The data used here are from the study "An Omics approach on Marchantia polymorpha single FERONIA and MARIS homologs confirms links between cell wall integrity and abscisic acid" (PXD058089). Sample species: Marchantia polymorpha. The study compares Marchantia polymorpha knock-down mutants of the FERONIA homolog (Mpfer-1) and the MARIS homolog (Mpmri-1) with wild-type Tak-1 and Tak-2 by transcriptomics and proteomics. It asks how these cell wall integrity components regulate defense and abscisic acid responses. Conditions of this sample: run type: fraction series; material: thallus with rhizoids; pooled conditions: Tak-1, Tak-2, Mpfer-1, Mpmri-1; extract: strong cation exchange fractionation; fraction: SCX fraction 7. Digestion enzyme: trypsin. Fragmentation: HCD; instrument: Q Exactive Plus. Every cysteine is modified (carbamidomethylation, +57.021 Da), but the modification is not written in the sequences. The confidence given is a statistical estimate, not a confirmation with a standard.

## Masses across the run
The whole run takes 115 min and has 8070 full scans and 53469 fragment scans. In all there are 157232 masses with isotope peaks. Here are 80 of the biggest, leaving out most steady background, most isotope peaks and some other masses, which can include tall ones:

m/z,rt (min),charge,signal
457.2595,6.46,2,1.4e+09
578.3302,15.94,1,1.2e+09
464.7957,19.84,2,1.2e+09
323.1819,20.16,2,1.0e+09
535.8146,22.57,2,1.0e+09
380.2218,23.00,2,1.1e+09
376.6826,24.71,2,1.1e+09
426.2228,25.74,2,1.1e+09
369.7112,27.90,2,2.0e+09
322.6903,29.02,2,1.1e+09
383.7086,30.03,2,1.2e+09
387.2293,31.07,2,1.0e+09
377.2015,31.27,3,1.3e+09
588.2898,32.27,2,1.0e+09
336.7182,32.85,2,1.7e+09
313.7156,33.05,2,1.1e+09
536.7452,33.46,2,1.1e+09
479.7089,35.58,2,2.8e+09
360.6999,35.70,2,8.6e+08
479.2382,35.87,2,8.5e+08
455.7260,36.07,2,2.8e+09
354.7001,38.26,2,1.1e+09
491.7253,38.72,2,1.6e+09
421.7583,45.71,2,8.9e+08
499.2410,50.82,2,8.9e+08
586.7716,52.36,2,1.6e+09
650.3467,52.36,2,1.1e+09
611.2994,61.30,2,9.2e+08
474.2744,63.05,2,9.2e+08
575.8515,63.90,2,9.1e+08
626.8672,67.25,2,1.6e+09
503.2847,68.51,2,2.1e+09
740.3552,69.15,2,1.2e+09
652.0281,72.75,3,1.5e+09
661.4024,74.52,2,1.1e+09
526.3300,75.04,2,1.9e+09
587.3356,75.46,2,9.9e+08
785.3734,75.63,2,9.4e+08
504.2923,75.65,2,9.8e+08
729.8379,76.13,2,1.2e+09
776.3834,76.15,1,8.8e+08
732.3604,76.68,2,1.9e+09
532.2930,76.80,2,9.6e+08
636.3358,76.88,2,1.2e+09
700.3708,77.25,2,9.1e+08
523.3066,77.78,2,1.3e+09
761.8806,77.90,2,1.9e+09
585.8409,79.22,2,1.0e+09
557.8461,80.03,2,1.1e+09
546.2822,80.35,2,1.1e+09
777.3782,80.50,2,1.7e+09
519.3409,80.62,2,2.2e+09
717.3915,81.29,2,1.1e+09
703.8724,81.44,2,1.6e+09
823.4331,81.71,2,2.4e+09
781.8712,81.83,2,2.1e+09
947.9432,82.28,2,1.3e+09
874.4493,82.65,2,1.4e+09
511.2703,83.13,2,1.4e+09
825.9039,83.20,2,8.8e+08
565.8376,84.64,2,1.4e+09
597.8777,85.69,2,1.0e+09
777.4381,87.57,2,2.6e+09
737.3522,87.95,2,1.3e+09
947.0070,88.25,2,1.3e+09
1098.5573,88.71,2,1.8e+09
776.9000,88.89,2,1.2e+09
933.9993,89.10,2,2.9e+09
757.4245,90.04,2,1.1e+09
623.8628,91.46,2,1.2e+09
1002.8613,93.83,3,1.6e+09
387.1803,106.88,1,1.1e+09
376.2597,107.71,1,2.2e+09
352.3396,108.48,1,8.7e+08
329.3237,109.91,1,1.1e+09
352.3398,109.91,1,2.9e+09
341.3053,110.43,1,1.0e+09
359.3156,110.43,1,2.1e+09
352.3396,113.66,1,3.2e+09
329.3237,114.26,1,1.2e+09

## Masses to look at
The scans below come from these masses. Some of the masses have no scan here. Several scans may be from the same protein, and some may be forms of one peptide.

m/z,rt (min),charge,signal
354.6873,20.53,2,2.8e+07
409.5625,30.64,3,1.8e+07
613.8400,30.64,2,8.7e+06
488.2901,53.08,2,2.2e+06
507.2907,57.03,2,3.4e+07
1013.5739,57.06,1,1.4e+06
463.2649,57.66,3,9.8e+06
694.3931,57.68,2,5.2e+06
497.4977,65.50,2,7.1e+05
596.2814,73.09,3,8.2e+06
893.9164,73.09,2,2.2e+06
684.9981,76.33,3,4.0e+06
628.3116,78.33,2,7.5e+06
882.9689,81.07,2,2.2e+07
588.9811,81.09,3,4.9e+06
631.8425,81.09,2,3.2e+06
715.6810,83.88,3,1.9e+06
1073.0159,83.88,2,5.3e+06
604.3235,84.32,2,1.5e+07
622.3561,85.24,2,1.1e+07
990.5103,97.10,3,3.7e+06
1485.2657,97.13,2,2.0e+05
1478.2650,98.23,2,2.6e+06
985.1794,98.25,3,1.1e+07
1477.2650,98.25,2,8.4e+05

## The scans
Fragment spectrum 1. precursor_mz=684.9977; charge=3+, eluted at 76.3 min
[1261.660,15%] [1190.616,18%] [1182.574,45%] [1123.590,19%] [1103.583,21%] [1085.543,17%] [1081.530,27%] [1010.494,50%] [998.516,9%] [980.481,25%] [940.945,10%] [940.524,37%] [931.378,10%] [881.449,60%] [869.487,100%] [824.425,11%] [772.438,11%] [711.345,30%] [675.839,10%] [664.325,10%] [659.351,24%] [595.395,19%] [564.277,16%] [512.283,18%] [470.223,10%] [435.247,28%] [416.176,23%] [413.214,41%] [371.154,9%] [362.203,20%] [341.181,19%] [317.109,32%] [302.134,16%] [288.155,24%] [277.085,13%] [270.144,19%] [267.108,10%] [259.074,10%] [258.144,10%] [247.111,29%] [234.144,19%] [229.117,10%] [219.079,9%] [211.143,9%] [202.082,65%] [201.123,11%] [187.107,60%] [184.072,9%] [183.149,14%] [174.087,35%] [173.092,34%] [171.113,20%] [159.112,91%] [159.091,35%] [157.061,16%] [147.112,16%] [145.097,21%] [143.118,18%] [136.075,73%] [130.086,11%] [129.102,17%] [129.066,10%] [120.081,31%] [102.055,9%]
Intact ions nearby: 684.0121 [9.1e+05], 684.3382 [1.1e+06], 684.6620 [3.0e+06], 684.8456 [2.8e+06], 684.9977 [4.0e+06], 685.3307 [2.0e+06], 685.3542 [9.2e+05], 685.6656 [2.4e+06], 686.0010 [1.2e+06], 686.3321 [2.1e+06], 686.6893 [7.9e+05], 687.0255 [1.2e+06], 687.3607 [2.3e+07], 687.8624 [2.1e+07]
Peak identities: y1+ +K at 147.112; y3+ +HE at 413.214; y4+ +V at 512.283; y5+ +F at 659.351; y6+ +L at 772.438; y7+ +P at 869.487; y7++ at 435.247; y8+ +A at 940.524; y9+ +Y at 1103.583; y10+ +S at 1190.616; y11+ +A at 1261.660; b2+ +NS at 202.082; b3+ +D at 317.109; b4+ +V at 416.176; y1-H2O+ at 129.102; y1-NH3+ at 130.086; y2-H2O+ at 258.144; b2-H2O+ at 184.072; b9-H2O+ at 931.378; a2+ at 174.087; int. PL-CO at 183.149; int. VE-CO at 201.123; int. PL at 211.143; int. M(+15.99)A at 219.079; int. VE at 229.117; int. EM(+15.99)-H2O at 259.074; int. HE at 267.108; int. EM(+15.99) at 277.085; int. SDV at 302.134; imm E at 102.055; imm F at 120.081; imm Y at 136.075
Best match: NSDVVEM(+15.99)ASYAPLFVHEK isolated at M+1 (almost certain, 99%)
Protein: non-reducing end alpha-L-arabinofuranosidase (AXG93_392s1050, A0A176WQ59)

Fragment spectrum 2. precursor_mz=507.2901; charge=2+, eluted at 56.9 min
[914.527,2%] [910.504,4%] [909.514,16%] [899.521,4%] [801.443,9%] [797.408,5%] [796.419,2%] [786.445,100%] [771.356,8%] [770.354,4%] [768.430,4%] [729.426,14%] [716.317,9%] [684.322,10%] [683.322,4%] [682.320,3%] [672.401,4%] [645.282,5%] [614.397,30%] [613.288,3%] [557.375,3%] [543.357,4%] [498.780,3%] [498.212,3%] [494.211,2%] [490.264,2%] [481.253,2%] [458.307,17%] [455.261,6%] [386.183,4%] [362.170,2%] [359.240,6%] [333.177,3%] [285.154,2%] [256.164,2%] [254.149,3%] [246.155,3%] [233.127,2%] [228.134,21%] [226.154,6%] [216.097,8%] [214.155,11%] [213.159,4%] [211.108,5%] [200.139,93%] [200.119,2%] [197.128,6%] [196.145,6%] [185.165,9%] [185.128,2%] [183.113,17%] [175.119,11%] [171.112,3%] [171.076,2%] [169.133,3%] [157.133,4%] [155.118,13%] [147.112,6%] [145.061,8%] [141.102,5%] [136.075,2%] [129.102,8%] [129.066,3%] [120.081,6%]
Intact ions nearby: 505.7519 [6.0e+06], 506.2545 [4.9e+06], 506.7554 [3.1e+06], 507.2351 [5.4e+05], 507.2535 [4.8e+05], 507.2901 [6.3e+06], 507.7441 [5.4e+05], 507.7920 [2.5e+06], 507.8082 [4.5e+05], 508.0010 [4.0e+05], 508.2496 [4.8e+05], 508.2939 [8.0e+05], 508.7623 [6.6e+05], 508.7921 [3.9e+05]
Peak identities: y1+ +R at 175.119; y2+ +A at 246.155; y3+ +L at 359.240; y4+ +V at 458.307; y5+ +V at 557.375; y6+ +G at 614.397; y7+ +D at 729.426; y8+ +G at 786.445; y9+ +L at 899.521; b2+ +NL at 228.134; b3+ +G at 285.154; b8+ at 768.430; b2-NH3+ at 211.108; a2+ at 200.139; precursor-NH3++ at 498.780; int. LA-CO at 157.133; int. LG at 171.112; int. LA at 185.128; int. VL-CO at 185.165; int. VL at 213.159; int. GVV at 256.164
Best match: NLGDGVVLAR (almost certain, 99%)
Protein: anthranilate phosphoribosyltransferase (Mp_5g05030, A0AAF6BF29)

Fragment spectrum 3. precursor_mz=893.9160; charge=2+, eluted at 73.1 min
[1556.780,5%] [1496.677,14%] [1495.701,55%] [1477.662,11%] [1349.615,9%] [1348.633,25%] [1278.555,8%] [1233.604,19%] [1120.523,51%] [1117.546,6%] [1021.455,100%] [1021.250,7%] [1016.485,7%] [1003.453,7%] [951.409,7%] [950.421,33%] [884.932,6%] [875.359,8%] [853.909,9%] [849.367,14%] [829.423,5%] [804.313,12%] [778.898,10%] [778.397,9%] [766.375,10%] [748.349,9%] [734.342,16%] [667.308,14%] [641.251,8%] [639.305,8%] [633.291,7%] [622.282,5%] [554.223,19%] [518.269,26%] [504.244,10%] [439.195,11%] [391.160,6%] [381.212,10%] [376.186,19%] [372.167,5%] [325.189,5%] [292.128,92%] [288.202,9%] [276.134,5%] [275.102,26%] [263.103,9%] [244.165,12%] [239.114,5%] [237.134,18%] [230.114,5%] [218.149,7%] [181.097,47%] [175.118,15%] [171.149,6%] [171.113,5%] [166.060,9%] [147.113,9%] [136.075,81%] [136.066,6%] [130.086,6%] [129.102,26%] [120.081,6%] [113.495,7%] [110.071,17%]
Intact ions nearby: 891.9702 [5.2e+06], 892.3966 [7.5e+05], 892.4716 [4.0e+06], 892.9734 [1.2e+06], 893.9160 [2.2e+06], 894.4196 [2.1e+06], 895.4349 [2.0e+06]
Peak identities: y1+ +K at 147.113; y2+ +A at 218.149; y3+ +Y at 381.212; y4+ +H at 518.269; y5+ +D at 633.291; y6+ +T at 734.342; y7+ +D at 849.367; y8+ +T at 950.421; y9+ +A at 1021.455; y10+ +V at 1120.523; y11+ +L at 1233.604; y12+ +D at 1348.633; y13+ +F at 1495.701; y13++ at 748.349; b2+ +YQ at 292.128; b3+ +F at 439.195; b4+ +D at 554.223; b5+ +L at 667.308; b6+ +V at 766.375; y1-H2O+ at 129.102; y1-NH3+ at 130.086; y9-H2O+ at 1003.453; b2-NH3+ at 275.102; int. VA at 171.113; int. FD at 263.103; int. QF at 276.134; int. HYA at 372.167; int. FDL at 376.186; int. QFD at 391.160; int. QFDL at 504.244; imm H at 110.071; imm F at 120.081; imm Y at 136.075
Best match: YQFDLVATDTDHYAK (almost certain, 99%)
Protein: non-reducing end alpha-L-arabinofuranosidase (AXG93_392s1050, A0A176WQ59)

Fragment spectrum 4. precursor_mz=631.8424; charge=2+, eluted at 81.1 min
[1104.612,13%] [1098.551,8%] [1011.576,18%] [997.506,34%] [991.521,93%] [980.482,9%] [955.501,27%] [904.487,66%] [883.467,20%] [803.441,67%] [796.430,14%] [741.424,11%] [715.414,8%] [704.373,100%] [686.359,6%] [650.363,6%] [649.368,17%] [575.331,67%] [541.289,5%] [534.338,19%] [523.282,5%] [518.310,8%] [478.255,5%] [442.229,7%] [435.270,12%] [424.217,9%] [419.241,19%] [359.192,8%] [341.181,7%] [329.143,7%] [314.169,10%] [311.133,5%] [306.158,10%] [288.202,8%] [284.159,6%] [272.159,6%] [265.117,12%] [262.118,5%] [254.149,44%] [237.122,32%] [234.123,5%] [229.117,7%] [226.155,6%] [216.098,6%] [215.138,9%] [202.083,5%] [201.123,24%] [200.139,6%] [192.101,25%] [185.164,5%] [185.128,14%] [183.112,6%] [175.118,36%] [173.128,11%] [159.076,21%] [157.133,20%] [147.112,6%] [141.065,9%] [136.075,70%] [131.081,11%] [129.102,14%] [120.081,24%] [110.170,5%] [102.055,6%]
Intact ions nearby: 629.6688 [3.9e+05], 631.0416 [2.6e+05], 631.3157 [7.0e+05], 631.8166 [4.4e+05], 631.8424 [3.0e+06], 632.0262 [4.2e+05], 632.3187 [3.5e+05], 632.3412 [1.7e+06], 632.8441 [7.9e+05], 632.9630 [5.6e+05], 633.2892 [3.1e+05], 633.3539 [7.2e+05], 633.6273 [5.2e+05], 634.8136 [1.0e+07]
Peak identities: y1+ +R at 175.118; y2+ +M at 306.158; y3+ +L at 419.241; y4+ +V at 518.310; y5+ +G at 575.331; y6+ +E at 704.373; y7+ +V at 803.441; y8+ +T at 904.487; y9+ +S at 991.521; y10+ +L at 1104.612; b2+ +GT at 159.076; b3+ +L at 272.159; b4+ +S at 359.192; y6-H2O+ at 686.359; b2-H2O+ at 141.065; b3-H2O+ at 254.149; b4-H2O+ at 341.181; b5-H2O+ at 442.229; a2+ at 131.081; int. LS-CO at 173.128; int. LS-H2O at 183.112; int. LS at 201.123; int. TL at 215.138; int. VE at 229.117; imm E at 102.055
Best match: GTLSTVEGVLMR (almost certain, 99%)
Protein: Zinc finger ZPR1-type domain-containing protein (Mp_3g09550, A0AAF6AZ30)
Apparently also in the isolation window: YTNSFDVFIR (2+, m/z 631.32): b2+ at 265.117; y2+ at 288.202; y3+ at 435.270; y4+ at 534.338; y5+ at 649.368; y6+ at 796.430; y7+ at 883.467; y8+ at 997.506; y9+ at 1098.551

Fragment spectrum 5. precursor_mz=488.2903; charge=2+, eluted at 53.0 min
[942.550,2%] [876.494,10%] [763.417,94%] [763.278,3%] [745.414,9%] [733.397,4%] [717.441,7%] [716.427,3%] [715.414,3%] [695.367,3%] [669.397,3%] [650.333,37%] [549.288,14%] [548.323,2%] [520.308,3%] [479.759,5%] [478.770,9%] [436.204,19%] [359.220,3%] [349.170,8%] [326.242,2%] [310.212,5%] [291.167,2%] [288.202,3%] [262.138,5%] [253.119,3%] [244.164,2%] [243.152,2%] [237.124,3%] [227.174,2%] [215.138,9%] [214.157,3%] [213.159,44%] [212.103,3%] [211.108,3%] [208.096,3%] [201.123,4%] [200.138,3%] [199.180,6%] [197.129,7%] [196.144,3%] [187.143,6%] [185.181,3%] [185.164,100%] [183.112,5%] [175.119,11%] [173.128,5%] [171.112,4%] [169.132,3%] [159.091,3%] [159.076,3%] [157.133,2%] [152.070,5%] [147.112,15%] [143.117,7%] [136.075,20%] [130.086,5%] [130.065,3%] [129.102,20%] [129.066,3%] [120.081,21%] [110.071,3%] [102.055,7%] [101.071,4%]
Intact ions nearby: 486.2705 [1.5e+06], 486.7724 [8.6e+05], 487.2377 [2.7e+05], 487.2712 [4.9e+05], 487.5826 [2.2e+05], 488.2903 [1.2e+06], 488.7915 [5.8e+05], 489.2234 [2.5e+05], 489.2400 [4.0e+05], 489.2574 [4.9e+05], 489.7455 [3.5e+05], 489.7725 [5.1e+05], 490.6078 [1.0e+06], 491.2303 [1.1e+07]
Peak identities: y1+ +K at 147.112; y2+ +D at 262.138; y3+ +S at 349.170; y4+ +S at 436.204; y5+ +L at 549.288; y6+ +T at 650.333; y7+ +L at 763.417; y8+ +I at 876.494; b2+ +VI at 213.159; b3+ +L at 326.242; y1-H2O+ at 129.102; y1-NH3+ at 130.086; y7-H2O+ at 745.414; a2+ at 185.164; int. LS-CO at 173.128; int. LS-H2O at 183.112; int. LT-CO at 187.143; int. LT-H2O at 197.129; int. IL-CO at 199.180; int. LS at 201.123; int. LT at 215.138; int. IL at 227.174
Best match: VILTLSSDK (almost certain, 99%)
Protein: ATP synthase subunit gamma, mitochondrial (Mp_7g05150, A0AAF6BWB4)

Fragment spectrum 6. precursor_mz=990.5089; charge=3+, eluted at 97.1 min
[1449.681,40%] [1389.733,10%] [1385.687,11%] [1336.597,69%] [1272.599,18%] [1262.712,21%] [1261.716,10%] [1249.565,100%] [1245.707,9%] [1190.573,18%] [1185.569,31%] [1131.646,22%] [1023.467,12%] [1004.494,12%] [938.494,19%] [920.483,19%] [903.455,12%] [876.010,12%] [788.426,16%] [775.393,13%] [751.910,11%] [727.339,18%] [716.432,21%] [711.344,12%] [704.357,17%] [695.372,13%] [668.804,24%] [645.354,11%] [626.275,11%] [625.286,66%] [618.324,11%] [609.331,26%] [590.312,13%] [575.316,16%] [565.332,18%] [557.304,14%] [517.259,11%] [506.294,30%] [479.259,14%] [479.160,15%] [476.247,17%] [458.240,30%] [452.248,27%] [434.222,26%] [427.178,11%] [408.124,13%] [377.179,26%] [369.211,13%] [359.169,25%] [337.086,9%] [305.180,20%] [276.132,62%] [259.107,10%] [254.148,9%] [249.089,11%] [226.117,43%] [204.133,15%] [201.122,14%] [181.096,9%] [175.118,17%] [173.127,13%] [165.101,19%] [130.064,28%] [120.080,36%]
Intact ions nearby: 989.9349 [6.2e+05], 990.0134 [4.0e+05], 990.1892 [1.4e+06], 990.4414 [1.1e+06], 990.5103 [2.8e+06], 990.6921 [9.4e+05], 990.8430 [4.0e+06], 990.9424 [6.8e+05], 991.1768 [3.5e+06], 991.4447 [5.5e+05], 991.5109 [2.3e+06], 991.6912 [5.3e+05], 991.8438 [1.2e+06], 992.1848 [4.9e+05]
Peak identities: y2+ +GK at 204.133; y3+ +T at 305.180; y4+ +E at 434.222; y6+ +GV at 590.312; y7+ +N at 704.357; y8+ +A at 775.393; y10+ +TM(+15.99) at 1023.467; y12+ +PE at 1249.565; y12++ at 625.286; y13+ +S at 1336.597; y13++ at 668.804; y14+ +L at 1449.681; b2+ +FQ at 276.132; b3+ +T at 377.179; b4+ +V at 476.247; b5+ +V at 575.316; b8+ +SYL at 938.494; y12-CH4SO+ at 1185.569; y13-CH4SO+ at 1272.599; y14-CH4SO+ at 1385.687; b2-NH3+ at 259.107; b3-H2O+ at 359.169; b4-H2O+ at 458.240; b5-H2O+ at 557.304; b8-H2O+ at 920.483; b13-H2O+ at 1389.733; int. TV-CO at 173.127; int. TV at 201.122; int. TM(+15.99) at 249.089; int. PTVA at 369.211; imm F at 120.080
Best match: FQTVVSYLPTVATILSPETM(+15.99)ANGVETGK (almost certain, 99%)
Protein: ATP synthase subunit gamma, mitochondrial (Mp_7g05150, A0AAF6BWB4)

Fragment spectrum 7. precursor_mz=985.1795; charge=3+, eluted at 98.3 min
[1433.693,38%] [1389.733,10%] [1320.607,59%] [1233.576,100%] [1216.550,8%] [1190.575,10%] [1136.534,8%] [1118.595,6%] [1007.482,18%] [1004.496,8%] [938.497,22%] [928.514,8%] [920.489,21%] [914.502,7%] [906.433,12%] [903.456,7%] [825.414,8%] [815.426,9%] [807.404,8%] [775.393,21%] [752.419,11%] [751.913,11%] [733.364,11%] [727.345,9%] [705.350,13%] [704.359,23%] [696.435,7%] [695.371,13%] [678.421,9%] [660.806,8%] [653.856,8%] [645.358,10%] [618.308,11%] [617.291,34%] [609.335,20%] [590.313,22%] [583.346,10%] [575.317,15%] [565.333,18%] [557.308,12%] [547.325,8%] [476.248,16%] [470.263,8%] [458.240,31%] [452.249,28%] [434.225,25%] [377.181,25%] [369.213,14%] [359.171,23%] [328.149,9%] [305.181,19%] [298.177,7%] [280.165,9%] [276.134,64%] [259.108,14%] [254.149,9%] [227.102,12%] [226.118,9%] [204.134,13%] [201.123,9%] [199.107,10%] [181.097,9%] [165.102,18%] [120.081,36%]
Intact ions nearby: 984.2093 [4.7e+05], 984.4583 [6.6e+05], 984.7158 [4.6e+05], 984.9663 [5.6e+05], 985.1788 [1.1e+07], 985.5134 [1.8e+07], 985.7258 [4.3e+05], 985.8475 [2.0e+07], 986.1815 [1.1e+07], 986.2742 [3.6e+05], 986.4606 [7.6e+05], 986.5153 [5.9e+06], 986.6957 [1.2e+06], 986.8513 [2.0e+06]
Relative to scan 6, this peptide measures about 15.99 Da lighter. The peaks in common include scan 6's b5+, b8+, y2+, y3+, y4+, y6+, y7+ and y8+. Shifted by that mass, divided by the ion's charge: that scan's y10+ to 1007.482, y12+ to 1233.576, y12++ to 617.291, y13+ to 1320.607, y13++ to 660.806.
Peak identities: y2+ +GK at 204.134; y3+ +T at 305.181; y4+ +E at 434.225; y6+ +GV at 590.313; y7+ +N at 704.359; y8+ +A at 775.393; y9+ +M at 906.433; y10+ +T at 1007.482; y11+ +E at 1136.534; y12+ +P at 1233.576; y12++ at 617.291; y13+ +S at 1320.607; y13++ at 660.806; y14+ +L at 1433.693; b2+ +FQ at 276.134; b3+ +T at 377.181; b4+ +V at 476.248; b5+ +V at 575.317; b7+ +SY at 825.414; b8+ +L at 938.497; y12-NH3+ at 1216.550; b2-NH3+ at 259.108; b3-H2O+ at 359.171; b4-H2O+ at 458.240; b5-H2O+ at 557.308; b7-H2O+ at 807.404; b8-H2O+ at 920.489; b10-H2O+ at 1118.595; b13-H2O+ at 1389.733; a5+ at 547.325; int. PT-H2O at 181.097; int. PT at 199.107; int. TV at 201.123; int. PE at 227.102; int. PTV-H2O at 280.165; int. PTV at 298.177; int. PET at 328.149; int. PTVA at 369.213; int. PTVAT at 470.263; int. PTVATI at 583.346; imm F at 120.081
Best match: FQTVVSYLPTVATILSPETMANGVETGK (almost certain, 99%)
Protein: ATP synthase subunit gamma, mitochondrial (Mp_7g05150, A0AAF6BWB4)

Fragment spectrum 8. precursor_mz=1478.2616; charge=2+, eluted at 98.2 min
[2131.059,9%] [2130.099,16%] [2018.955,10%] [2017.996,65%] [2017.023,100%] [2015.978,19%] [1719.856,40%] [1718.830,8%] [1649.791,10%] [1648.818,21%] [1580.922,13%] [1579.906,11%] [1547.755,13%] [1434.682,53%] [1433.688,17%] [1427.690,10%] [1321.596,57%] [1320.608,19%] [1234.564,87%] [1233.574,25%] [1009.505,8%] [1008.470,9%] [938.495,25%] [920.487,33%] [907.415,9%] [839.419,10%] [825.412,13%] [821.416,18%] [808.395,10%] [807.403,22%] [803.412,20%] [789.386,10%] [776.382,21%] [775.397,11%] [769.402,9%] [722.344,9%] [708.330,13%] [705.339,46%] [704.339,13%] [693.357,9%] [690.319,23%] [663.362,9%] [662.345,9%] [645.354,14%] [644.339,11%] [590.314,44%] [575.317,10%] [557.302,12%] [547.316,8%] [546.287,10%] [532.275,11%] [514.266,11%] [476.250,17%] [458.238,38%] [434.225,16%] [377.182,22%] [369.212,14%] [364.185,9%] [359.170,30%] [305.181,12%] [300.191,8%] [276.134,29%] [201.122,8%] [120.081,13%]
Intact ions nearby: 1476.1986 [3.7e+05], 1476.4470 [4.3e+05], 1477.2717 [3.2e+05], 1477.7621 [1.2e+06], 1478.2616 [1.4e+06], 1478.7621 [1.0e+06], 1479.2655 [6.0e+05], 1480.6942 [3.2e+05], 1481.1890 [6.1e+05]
Peak identities: y3+ +TGK at 305.181; y4+ +E at 434.225; y6+ +GV at 590.314; y7+ +N(+0.98) at 705.339; y8+ +A at 776.382; y9+ +M at 907.415; y10+ +T at 1008.470; y12+ +PE at 1234.564; y13+ +S at 1321.596; y14+ +L at 1434.682; y15+ +I at 1547.755; y16+ +T at 1648.818; y17+ +A at 1719.856; y20+ +PTV at 2017.023; y21+ +L at 2130.099; b2+ +FQ at 276.134; b3+ +T at 377.182; b4+ +V at 476.250; b5+ +V at 575.317; b6+ +S at 662.345; b7+ +Y at 825.412; b8+ +L at 938.495; b3-H2O+ at 359.170; b4-H2O+ at 458.238; b5-H2O+ at 557.302; b6-H2O+ at 644.339; b7-H2O+ at 807.403; b7-NH3+ at 808.395; b8-H2O+ at 920.487; int. TV at 201.122; int. TVV at 300.191; int. SYL at 364.185; int. PTVA at 369.212; imm F at 120.081
Best match: FQTVVSYLPTVATILSPETMAN(+0.98)GVETGK isolated at M+1 (highly likely, 90%)
Protein: ATP synthase subunit gamma, mitochondrial (Mp_7g05150, A0AAF6BWB4)

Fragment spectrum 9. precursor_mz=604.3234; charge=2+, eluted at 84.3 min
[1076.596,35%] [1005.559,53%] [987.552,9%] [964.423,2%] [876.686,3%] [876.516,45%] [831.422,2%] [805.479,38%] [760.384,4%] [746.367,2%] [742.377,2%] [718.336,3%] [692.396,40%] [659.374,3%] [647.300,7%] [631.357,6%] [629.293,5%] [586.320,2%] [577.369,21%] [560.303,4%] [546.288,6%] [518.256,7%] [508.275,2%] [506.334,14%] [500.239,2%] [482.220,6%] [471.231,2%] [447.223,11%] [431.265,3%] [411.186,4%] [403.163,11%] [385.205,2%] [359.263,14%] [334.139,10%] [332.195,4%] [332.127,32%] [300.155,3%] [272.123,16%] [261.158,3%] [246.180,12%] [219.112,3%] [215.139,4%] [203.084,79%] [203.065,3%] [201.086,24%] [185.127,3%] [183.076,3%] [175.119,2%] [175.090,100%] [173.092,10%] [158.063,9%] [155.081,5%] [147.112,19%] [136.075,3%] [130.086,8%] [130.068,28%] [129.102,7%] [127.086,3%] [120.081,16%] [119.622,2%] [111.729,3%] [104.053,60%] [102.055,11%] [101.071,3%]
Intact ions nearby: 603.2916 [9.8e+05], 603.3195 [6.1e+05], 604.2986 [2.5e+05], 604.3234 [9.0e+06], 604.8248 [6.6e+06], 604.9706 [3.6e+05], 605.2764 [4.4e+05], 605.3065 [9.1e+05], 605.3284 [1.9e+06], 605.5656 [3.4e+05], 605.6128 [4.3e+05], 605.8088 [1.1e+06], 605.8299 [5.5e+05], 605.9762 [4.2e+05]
Peak identities: y1+ +K at 147.112; y2+ +V at 246.180; y3+ +L at 359.263; y4+ +F at 506.334; y5+ +A at 577.369; y6+ +D at 692.396; y7+ +L at 805.479; y8+ +A at 876.516; y9+ +E at 1005.559; y10+ +A at 1076.596; b2+ +MA at 203.084; b3+ +E at 332.127; b4+ +A at 403.163; y1-H2O+ at 129.102; y1-NH3+ at 130.086; y9-H2O+ at 987.552; a2+ at 175.090; int. AE-CO at 173.092; int. AE-H2O at 183.076; int. AL at 185.127; int. AE at 201.086; int. AF at 219.112; int. FL at 261.158; int. AEA at 272.123; int. ALD at 300.155; int. AFL at 332.195; int. DAF at 334.139; int. AEAL at 385.205; int. AFLV at 431.265; int. LDAF at 447.223; imm E at 102.055; imm M at 104.053; imm F at 120.081
Best match: MAEALDAFLVK (almost certain, 99%)
Protein: Zinc finger ZPR1-type domain-containing protein (Mp_3g09550, A0AAF6AZ30)

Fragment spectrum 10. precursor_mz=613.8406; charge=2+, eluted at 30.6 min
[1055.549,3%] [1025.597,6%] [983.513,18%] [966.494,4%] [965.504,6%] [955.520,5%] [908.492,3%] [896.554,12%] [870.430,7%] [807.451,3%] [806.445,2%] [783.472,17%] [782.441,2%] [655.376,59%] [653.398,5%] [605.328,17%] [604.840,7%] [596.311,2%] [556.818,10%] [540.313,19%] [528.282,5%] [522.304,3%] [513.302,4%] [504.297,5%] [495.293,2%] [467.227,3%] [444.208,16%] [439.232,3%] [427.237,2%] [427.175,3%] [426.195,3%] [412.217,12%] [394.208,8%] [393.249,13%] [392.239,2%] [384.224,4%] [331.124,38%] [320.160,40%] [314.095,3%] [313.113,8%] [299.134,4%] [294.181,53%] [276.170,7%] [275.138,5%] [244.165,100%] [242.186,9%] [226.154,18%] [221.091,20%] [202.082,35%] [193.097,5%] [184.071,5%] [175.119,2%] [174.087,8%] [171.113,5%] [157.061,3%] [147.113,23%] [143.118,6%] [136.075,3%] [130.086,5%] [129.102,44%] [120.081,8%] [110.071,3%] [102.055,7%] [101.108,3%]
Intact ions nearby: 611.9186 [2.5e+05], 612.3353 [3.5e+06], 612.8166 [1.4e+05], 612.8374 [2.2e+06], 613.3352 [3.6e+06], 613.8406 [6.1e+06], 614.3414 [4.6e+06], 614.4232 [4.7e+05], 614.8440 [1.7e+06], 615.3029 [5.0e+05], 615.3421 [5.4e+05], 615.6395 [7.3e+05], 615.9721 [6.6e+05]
Peak identities: y1+ +K at 147.113; y2+ +P at 244.165; y7+ at 655.376; y8+ +K at 783.472; y8++ at 392.239; y9+ +L at 896.554; y10+ +E at 1025.597; y10++ at 513.302; y11++ +S at 556.818; b2+ +NS at 202.082; b3+ +E at 331.124; b4+ +L at 444.208; b9+ at 870.430; b10+ +I at 983.513; y1-H2O+ at 129.102; y1-NH3+ at 130.086; y2-H2O+ at 226.154; y6-H2O+ at 540.313; y10-H2O++ at 504.297; b2-H2O+ at 184.071; b3-H2O+ at 313.113; b3-NH3+ at 314.095; b4-H2O+ at 426.195; b10-H2O+ at 965.504; b10-NH3+ at 966.494; a2+ at 174.087; a10+ at 955.520; precursor-H2O++ at 604.840; precursor-NH3++ at 605.328; int. LK at 242.186; int. PGGS at 299.134; int. PGGSI at 412.217; imm K at 101.108; imm E at 102.055
Best match: NSELKPGGSIPK (almost certain, 99%)
Protein: Zinc finger ZPR1-type domain-containing protein (Mp_3g09550, A0AAF6AZ30)

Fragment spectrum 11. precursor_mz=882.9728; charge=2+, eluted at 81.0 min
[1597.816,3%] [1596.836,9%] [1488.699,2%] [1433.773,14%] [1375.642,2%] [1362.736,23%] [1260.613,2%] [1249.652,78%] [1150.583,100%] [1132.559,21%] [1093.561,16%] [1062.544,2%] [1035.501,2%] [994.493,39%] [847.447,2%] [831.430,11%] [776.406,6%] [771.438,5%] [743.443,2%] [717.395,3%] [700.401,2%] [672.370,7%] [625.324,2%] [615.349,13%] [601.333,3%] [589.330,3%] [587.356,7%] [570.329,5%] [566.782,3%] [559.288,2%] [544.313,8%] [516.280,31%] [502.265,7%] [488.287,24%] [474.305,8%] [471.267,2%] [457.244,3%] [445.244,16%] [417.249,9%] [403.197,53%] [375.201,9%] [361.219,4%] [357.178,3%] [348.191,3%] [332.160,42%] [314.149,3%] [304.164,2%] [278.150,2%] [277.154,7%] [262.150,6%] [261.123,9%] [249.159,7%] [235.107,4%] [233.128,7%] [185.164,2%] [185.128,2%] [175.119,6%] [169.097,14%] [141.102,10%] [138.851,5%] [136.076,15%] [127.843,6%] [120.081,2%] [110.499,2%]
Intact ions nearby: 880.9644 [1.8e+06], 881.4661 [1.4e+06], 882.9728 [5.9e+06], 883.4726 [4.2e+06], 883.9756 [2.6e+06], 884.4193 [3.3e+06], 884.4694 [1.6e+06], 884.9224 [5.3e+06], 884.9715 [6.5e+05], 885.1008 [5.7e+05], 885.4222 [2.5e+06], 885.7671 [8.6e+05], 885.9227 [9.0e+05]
Peak identities: y1+ +R at 175.119; y2+ +S at 262.150; y3+ +V at 361.219; y4+ +L at 474.305; y5+ +D at 589.330; y7+ +NQ at 831.430; y8+ +Y at 994.493; y9+ +V at 1093.561; y10+ +G at 1150.583; y11+ +V at 1249.652; y11++ at 625.324; y12+ +I at 1362.736; y13+ +A at 1433.773; y14+ +Y at 1596.836; y15++ +P at 847.447; b2+ +AP at 169.097; b3+ +Y at 332.160; b4+ +A at 403.197; b5+ +I at 516.280; b6+ +V at 615.349; b7+ +G at 672.370; b8+ +V at 771.438; b3-H2O+ at 314.149; a2+ at 141.102; a3+ at 304.164; a4+ at 375.201; a5+ at 488.287; a6+ at 587.356; a8+ at 743.443; int. AI at 185.128; int. PY-CO at 233.128; int. YA at 235.107; int. PY at 261.123; int. YAI at 348.191; int. QDL at 357.178; int. PYAI at 445.244; int. PYAIV at 544.313; int. PYAIVG at 601.333; imm Y at 136.076
Best match: APYAIVGVYNQDLVSR (highly likely, 90%)
Protein: anthranilate phosphoribosyltransferase (Mp_5g05030, A0AAF6BF29)

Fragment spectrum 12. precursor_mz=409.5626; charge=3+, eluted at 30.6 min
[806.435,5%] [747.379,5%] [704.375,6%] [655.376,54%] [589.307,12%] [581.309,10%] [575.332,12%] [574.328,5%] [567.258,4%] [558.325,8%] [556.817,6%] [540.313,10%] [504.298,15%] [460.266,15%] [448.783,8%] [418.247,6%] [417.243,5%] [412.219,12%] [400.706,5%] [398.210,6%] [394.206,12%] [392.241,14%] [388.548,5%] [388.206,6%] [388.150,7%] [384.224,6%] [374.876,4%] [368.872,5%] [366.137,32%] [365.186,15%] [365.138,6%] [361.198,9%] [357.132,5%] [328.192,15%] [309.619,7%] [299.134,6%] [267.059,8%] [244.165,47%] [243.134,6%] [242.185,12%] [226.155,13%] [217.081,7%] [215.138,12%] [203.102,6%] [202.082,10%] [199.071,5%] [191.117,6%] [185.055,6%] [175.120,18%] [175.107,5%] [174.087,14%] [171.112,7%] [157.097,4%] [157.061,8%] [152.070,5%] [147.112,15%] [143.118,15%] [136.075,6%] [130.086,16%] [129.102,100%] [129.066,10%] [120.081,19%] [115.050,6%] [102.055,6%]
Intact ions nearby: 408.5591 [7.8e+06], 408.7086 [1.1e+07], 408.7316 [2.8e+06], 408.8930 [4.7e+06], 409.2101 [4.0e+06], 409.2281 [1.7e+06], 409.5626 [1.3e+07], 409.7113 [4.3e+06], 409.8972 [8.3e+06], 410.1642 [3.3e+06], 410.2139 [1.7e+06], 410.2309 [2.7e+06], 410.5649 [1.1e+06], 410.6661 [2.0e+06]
The same neutral mass as scan 10, at another charge and at about the same time. Shared peaks include scan 10's b2+, y1+, y2+, y7+, y8++ and y11++.
Peak identities: y1+ +K at 147.112; y2+ +P at 244.165; y6+ at 558.325; y7+ +P at 655.376; y7++ at 328.192; y8++ +K at 392.241; y9++ +L at 448.783; y11++ +SE at 556.817; b2+ +NS at 202.082; y1-H2O+ at 129.102; y1-NH3+ at 130.086; y2-H2O+ at 226.155; y6-H2O+ at 540.313; y10-H2O++ at 504.298; b2-NH3+ at 185.055; a2+ at 174.087; int. PGGS at 299.134; int. PGGSI at 412.219; imm E at 102.055
Best match: NSELKPGGSIPK (almost certain, 99%)
Protein: Zinc finger ZPR1-type domain-containing protein (Mp_3g09550, A0AAF6AZ30)

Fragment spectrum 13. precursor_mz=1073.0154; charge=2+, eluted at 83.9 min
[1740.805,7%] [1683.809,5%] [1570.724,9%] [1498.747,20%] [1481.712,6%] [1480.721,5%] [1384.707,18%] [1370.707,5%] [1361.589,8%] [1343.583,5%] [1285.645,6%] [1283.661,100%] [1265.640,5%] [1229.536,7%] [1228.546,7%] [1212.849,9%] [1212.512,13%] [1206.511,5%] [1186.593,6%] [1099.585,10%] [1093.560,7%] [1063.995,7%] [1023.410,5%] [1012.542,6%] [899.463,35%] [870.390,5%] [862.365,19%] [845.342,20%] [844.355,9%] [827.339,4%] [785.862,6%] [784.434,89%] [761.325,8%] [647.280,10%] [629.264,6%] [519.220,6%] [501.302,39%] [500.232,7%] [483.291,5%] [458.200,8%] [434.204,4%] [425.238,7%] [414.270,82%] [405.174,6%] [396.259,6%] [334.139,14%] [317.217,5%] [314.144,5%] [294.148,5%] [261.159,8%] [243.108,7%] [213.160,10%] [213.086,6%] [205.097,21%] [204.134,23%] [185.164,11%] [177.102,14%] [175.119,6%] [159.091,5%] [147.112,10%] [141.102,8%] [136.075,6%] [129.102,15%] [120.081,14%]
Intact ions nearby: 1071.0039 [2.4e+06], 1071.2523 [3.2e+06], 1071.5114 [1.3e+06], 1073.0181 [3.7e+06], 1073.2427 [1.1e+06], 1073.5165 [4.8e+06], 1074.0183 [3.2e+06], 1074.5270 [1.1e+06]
Peak identities: y1+ +K at 147.112; y2+ +G at 204.134; y3+ +L at 317.217; y4+ +P at 414.270; y5+ +S at 501.302; y7+ +PW at 784.434; y8+ +D at 899.463; y9+ +I at 1012.542; y10+ +S at 1099.585; y11+ +S at 1186.593; y12+ +P at 1283.661; y13+ +T at 1384.707; y14+ +N at 1498.747; y16+ +GQ at 1683.809; b2+ +GF at 205.097; b3+ +E at 334.139; b4+ +A at 405.174; b6+ +GG at 519.220; b7+ +Q at 647.280; b8+ +N at 761.325; b9+ +T at 862.365; b14+ at 1361.589; y1-H2O+ at 129.102; y4-H2O+ at 396.259; y5-H2O+ at 483.291; y12-H2O+ at 1265.640; y14-H2O+ at 1480.721; y14-NH3+ at 1481.712; b7-H2O+ at 629.264; b9-H2O+ at 844.355; b9-NH3+ at 845.342; b13-H2O+ at 1228.546; b13-NH3+ at 1229.536; b14-H2O+ at 1343.583; a2+ at 177.102; precursor-H2O++ at 1063.995; int. DP at 213.086; int. QN at 243.108; int. AGGQ at 314.144; int. PSSID at 500.232; imm F at 120.081; imm W at 159.091
Best match: GFEAGGQNTPSSIDPWSPLGK (almost certain, 99%)
Protein: non-reducing end alpha-L-arabinofuranosidase (AXG93_392s1050, A0A176WQ59)

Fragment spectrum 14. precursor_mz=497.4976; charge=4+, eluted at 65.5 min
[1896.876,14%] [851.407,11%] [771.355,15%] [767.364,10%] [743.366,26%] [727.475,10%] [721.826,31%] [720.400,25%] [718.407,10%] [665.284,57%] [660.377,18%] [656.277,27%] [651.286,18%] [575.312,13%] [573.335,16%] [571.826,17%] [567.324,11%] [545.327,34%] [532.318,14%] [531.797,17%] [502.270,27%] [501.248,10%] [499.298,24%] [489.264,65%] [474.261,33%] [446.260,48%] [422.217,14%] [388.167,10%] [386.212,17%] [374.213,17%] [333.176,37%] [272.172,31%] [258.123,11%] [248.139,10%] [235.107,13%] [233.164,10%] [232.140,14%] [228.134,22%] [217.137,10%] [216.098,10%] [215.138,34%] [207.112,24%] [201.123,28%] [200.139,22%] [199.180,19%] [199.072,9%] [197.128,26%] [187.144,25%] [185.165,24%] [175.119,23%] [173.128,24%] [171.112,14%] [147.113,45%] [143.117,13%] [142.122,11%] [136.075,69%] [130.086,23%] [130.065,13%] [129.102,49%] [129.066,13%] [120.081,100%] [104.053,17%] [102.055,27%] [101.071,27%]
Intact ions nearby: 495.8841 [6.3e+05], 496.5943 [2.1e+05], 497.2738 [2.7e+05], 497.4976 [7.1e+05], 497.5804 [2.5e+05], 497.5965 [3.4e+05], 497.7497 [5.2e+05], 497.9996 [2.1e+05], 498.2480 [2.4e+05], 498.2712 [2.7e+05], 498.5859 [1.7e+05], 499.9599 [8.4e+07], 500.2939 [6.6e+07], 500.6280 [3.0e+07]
Peak identities: y1+ +K at 147.113; y3+ +GE at 333.176; y4+ +I at 446.260; y5+ +V at 545.327; y16++ at 851.407; b2+ +LT at 215.138; b13++ at 665.284; b14++ +I at 721.826; b15++ +V at 771.355; y1-H2O+ at 129.102; y1-NH3+ at 130.086; b2-H2O+ at 197.128; b13-H2O++ at 656.277; a2+ at 187.144; int. ASG at 216.098; imm E at 102.055; imm Y at 136.075
Best match: LTAASGPDKEASYIVIGEK, carrying a calcium ion in place of two protons (+37.947 Da) at an undetermined site (about even, 40%)
Protein: ATP synthase subunit gamma, mitochondrial (Mp_7g05150, A0AAF6BWB4), if the peptide is right

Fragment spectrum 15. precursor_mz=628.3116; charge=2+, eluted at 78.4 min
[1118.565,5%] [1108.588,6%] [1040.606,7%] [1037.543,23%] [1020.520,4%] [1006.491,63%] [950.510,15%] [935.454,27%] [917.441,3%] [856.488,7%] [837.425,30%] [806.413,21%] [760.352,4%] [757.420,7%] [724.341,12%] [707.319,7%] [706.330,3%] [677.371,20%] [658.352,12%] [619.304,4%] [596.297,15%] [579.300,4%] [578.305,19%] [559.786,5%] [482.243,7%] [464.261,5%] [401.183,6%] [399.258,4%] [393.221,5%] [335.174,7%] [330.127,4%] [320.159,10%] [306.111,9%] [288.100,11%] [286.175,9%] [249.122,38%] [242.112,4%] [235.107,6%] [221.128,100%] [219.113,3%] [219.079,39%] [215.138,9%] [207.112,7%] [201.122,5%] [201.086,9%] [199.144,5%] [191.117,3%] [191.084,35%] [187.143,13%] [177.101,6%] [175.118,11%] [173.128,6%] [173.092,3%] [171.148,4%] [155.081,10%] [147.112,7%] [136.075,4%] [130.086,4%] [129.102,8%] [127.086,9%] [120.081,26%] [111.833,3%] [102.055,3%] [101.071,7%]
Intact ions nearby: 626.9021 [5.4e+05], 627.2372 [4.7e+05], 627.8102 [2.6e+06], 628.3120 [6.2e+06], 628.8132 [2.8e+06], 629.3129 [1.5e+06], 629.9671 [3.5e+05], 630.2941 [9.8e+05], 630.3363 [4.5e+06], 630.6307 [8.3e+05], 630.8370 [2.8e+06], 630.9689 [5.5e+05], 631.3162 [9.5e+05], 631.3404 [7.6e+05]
Peak identities: y1+ +K at 147.112; y3+ +GM at 335.174; y4+ +F at 482.243; y6+ +QN at 724.341; y7+ +L at 837.425; y8+ +I at 950.510; y9+ +S at 1037.543; y10+ +A at 1108.588; b2+ +M(+15.99)A at 219.079; b3+ +S at 306.111; y1-H2O+ at 129.102; y1-NH3+ at 130.086; y6-NH3+ at 707.319; y9-NH3+ at 1020.520; b2-CH4SO+ at 155.081; b3-CH4SO+ at 242.112; b3-H2O+ at 288.100; b4-H2O+ at 401.183; a2+ at 191.084; precursor-H2O++ at 619.304; imm Q at 101.071; imm F at 120.081
Best match: M(+15.99)ASILQNFGMK (almost certain, 99%)
Protein: anthranilate phosphoribosyltransferase (Mp_5g05030, A0AAF6BF29)

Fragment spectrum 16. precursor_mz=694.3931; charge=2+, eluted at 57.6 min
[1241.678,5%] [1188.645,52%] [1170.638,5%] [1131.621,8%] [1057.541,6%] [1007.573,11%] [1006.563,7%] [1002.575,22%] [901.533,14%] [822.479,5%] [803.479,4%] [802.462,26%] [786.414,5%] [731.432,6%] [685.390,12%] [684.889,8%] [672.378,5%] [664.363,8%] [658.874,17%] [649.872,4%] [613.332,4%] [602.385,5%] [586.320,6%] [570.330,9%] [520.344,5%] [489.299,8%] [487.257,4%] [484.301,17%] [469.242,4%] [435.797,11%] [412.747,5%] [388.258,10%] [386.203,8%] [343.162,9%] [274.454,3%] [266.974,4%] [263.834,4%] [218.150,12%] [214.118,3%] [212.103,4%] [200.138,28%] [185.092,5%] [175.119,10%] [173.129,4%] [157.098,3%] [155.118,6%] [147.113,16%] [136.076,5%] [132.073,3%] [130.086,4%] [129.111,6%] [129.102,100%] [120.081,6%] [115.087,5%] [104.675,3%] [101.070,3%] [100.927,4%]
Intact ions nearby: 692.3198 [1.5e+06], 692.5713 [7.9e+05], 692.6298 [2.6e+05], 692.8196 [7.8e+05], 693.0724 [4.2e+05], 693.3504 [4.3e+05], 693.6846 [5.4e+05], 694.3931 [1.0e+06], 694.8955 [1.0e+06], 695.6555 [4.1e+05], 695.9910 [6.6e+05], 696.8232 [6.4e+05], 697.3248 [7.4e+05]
Peak identities: y1+ +K at 147.113; y2+ +A at 218.150; y4+ +GL at 388.258; y5+ +T at 489.299; y6+ +I at 602.385; y7+ +E at 731.432; y8+ +A at 802.462; y9+ +V at 901.533; y10+ +T at 1002.575; y11+ +E at 1131.621; y12+ +G at 1188.645; y13++ +K at 658.874; b2+ +AK at 200.138; b4+ +GE at 386.203; b5+ +T at 487.257; b6+ +V at 586.320; b8+ +AE at 786.414; b11+ +ITG at 1057.541; b12+ +L at 1170.638; b13+ +A at 1241.678; y1-H2O+ at 129.102; y1-NH3+ at 130.086; y13-H2O++ at 649.872; b5-H2O+ at 469.242; precursor-H2O++ at 685.390
Best match: AKGETVAEITGLAK (almost certain, 99%)
Protein: anthranilate phosphoribosyltransferase (Mp_5g05030, A0AAF6BF29)

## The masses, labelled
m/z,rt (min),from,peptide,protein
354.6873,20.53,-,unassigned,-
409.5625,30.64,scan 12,NSELKPGGSIPK,Zinc finger ZPR1-type domain-containing protein (A0AAF6AZ30)
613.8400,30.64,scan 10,NSELKPGGSIPK,Zinc finger ZPR1-type domain-containing protein (A0AAF6AZ30)
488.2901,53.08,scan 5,VILTLSSDK,"ATP synthase subunit gamma, mitochondrial (A0AAF6BWB4)"
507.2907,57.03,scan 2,NLGDGVVLAR,anthranilate phosphoribosyltransferase (A0AAF6BF29)
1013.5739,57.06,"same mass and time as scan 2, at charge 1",NLGDGVVLAR,anthranilate phosphoribosyltransferase (A0AAF6BF29)
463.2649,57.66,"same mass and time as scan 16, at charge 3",AKGETVAEITGLAK,anthranilate phosphoribosyltransferase (A0AAF6BF29)
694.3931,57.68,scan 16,AKGETVAEITGLAK,anthranilate phosphoribosyltransferase (A0AAF6BF29)
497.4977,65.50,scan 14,LTAASGPDKEASYIVIGEK + a calcium ion in place of two protons (+37.947 Da) (site open) (only a guess),"ATP synthase subunit gamma, mitochondrial (A0AAF6BWB4), if the peptide is right"
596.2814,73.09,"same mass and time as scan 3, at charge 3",YQFDLVATDTDHYAK,non-reducing end alpha-L-arabinofuranosidase (A0A176WQ59)
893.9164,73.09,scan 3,YQFDLVATDTDHYAK,non-reducing end alpha-L-arabinofuranosidase (A0A176WQ59)
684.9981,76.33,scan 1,NSDVVEM(+15.99)ASYAPLFVHEK isolated at M+1,non-reducing end alpha-L-arabinofuranosidase (A0A176WQ59)
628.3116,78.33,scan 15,M(+15.99)ASILQNFGMK,anthranilate phosphoribosyltransferase (A0AAF6BF29)
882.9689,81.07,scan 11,APYAIVGVYNQDLVSR,anthranilate phosphoribosyltransferase (A0AAF6BF29)
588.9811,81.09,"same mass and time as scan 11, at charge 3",APYAIVGVYNQDLVSR,anthranilate phosphoribosyltransferase (A0AAF6BF29)
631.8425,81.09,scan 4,GTLSTVEGVLMR,Zinc finger ZPR1-type domain-containing protein (A0AAF6AZ30)
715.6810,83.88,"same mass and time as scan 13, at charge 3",GFEAGGQNTPSSIDPWSPLGK,non-reducing end alpha-L-arabinofuranosidase (A0A176WQ59)
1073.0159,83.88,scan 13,GFEAGGQNTPSSIDPWSPLGK,non-reducing end alpha-L-arabinofuranosidase (A0A176WQ59)
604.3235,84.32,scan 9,MAEALDAFLVK,Zinc finger ZPR1-type domain-containing protein (A0AAF6AZ30)
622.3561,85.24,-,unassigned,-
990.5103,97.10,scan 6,FQTVVSYLPTVATILSPETM(+15.99)ANGVETGK,"ATP synthase subunit gamma, mitochondrial (A0AAF6BWB4)"
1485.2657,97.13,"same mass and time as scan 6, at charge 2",FQTVVSYLPTVATILSPETM(+15.99)ANGVETGK,"ATP synthase subunit gamma, mitochondrial (A0AAF6BWB4)"
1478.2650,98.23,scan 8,FQTVVSYLPTVATILSPETMAN(+0.98)GVETGK isolated at M+1,"ATP synthase subunit gamma, mitochondrial (A0AAF6BWB4)"
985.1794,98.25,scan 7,FQTVVSYLPTVATILSPETMANGVETGK,"ATP synthase subunit gamma, mitochondrial (A0AAF6BWB4)"
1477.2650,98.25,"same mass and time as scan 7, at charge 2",FQTVVSYLPTVATILSPETMANGVETGK,"ATP synthase subunit gamma, mitochondrial (A0AAF6BWB4)"

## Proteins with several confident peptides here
- Scans 1, 3 and 13: 3 peptides of non-reducing end alpha-L-arabinofuranosidase (AXG93_392s1050, A0A176WQ59). These scans cover residues 106-126, 227-241 and 518-535 of its 701 residues.
- Scans 2, 11, 15 and 16: 4 peptides of anthranilate phosphoribosyltransferase (Mp_5g05030, A0AAF6BF29). These scans cover residues 113-126, 252-278 and 370-379 of its 403 residues.
- Scans 4, 9, 10 and 12: 3 peptides of Zinc finger ZPR1-type domain-containing protein (Mp_3g09550, A0AAF6AZ30). These scans cover residues 124-135, 154-164 and 339-350 of its 511 residues.
- Scans 5, 6, 7 and 8: 2 peptides of ATP synthase subunit gamma, mitochondrial (Mp_7g05150, A0AAF6BWB4). These scans cover residues 113-121 and 212-239 of its 332 residues. Scan 14 may belong here too.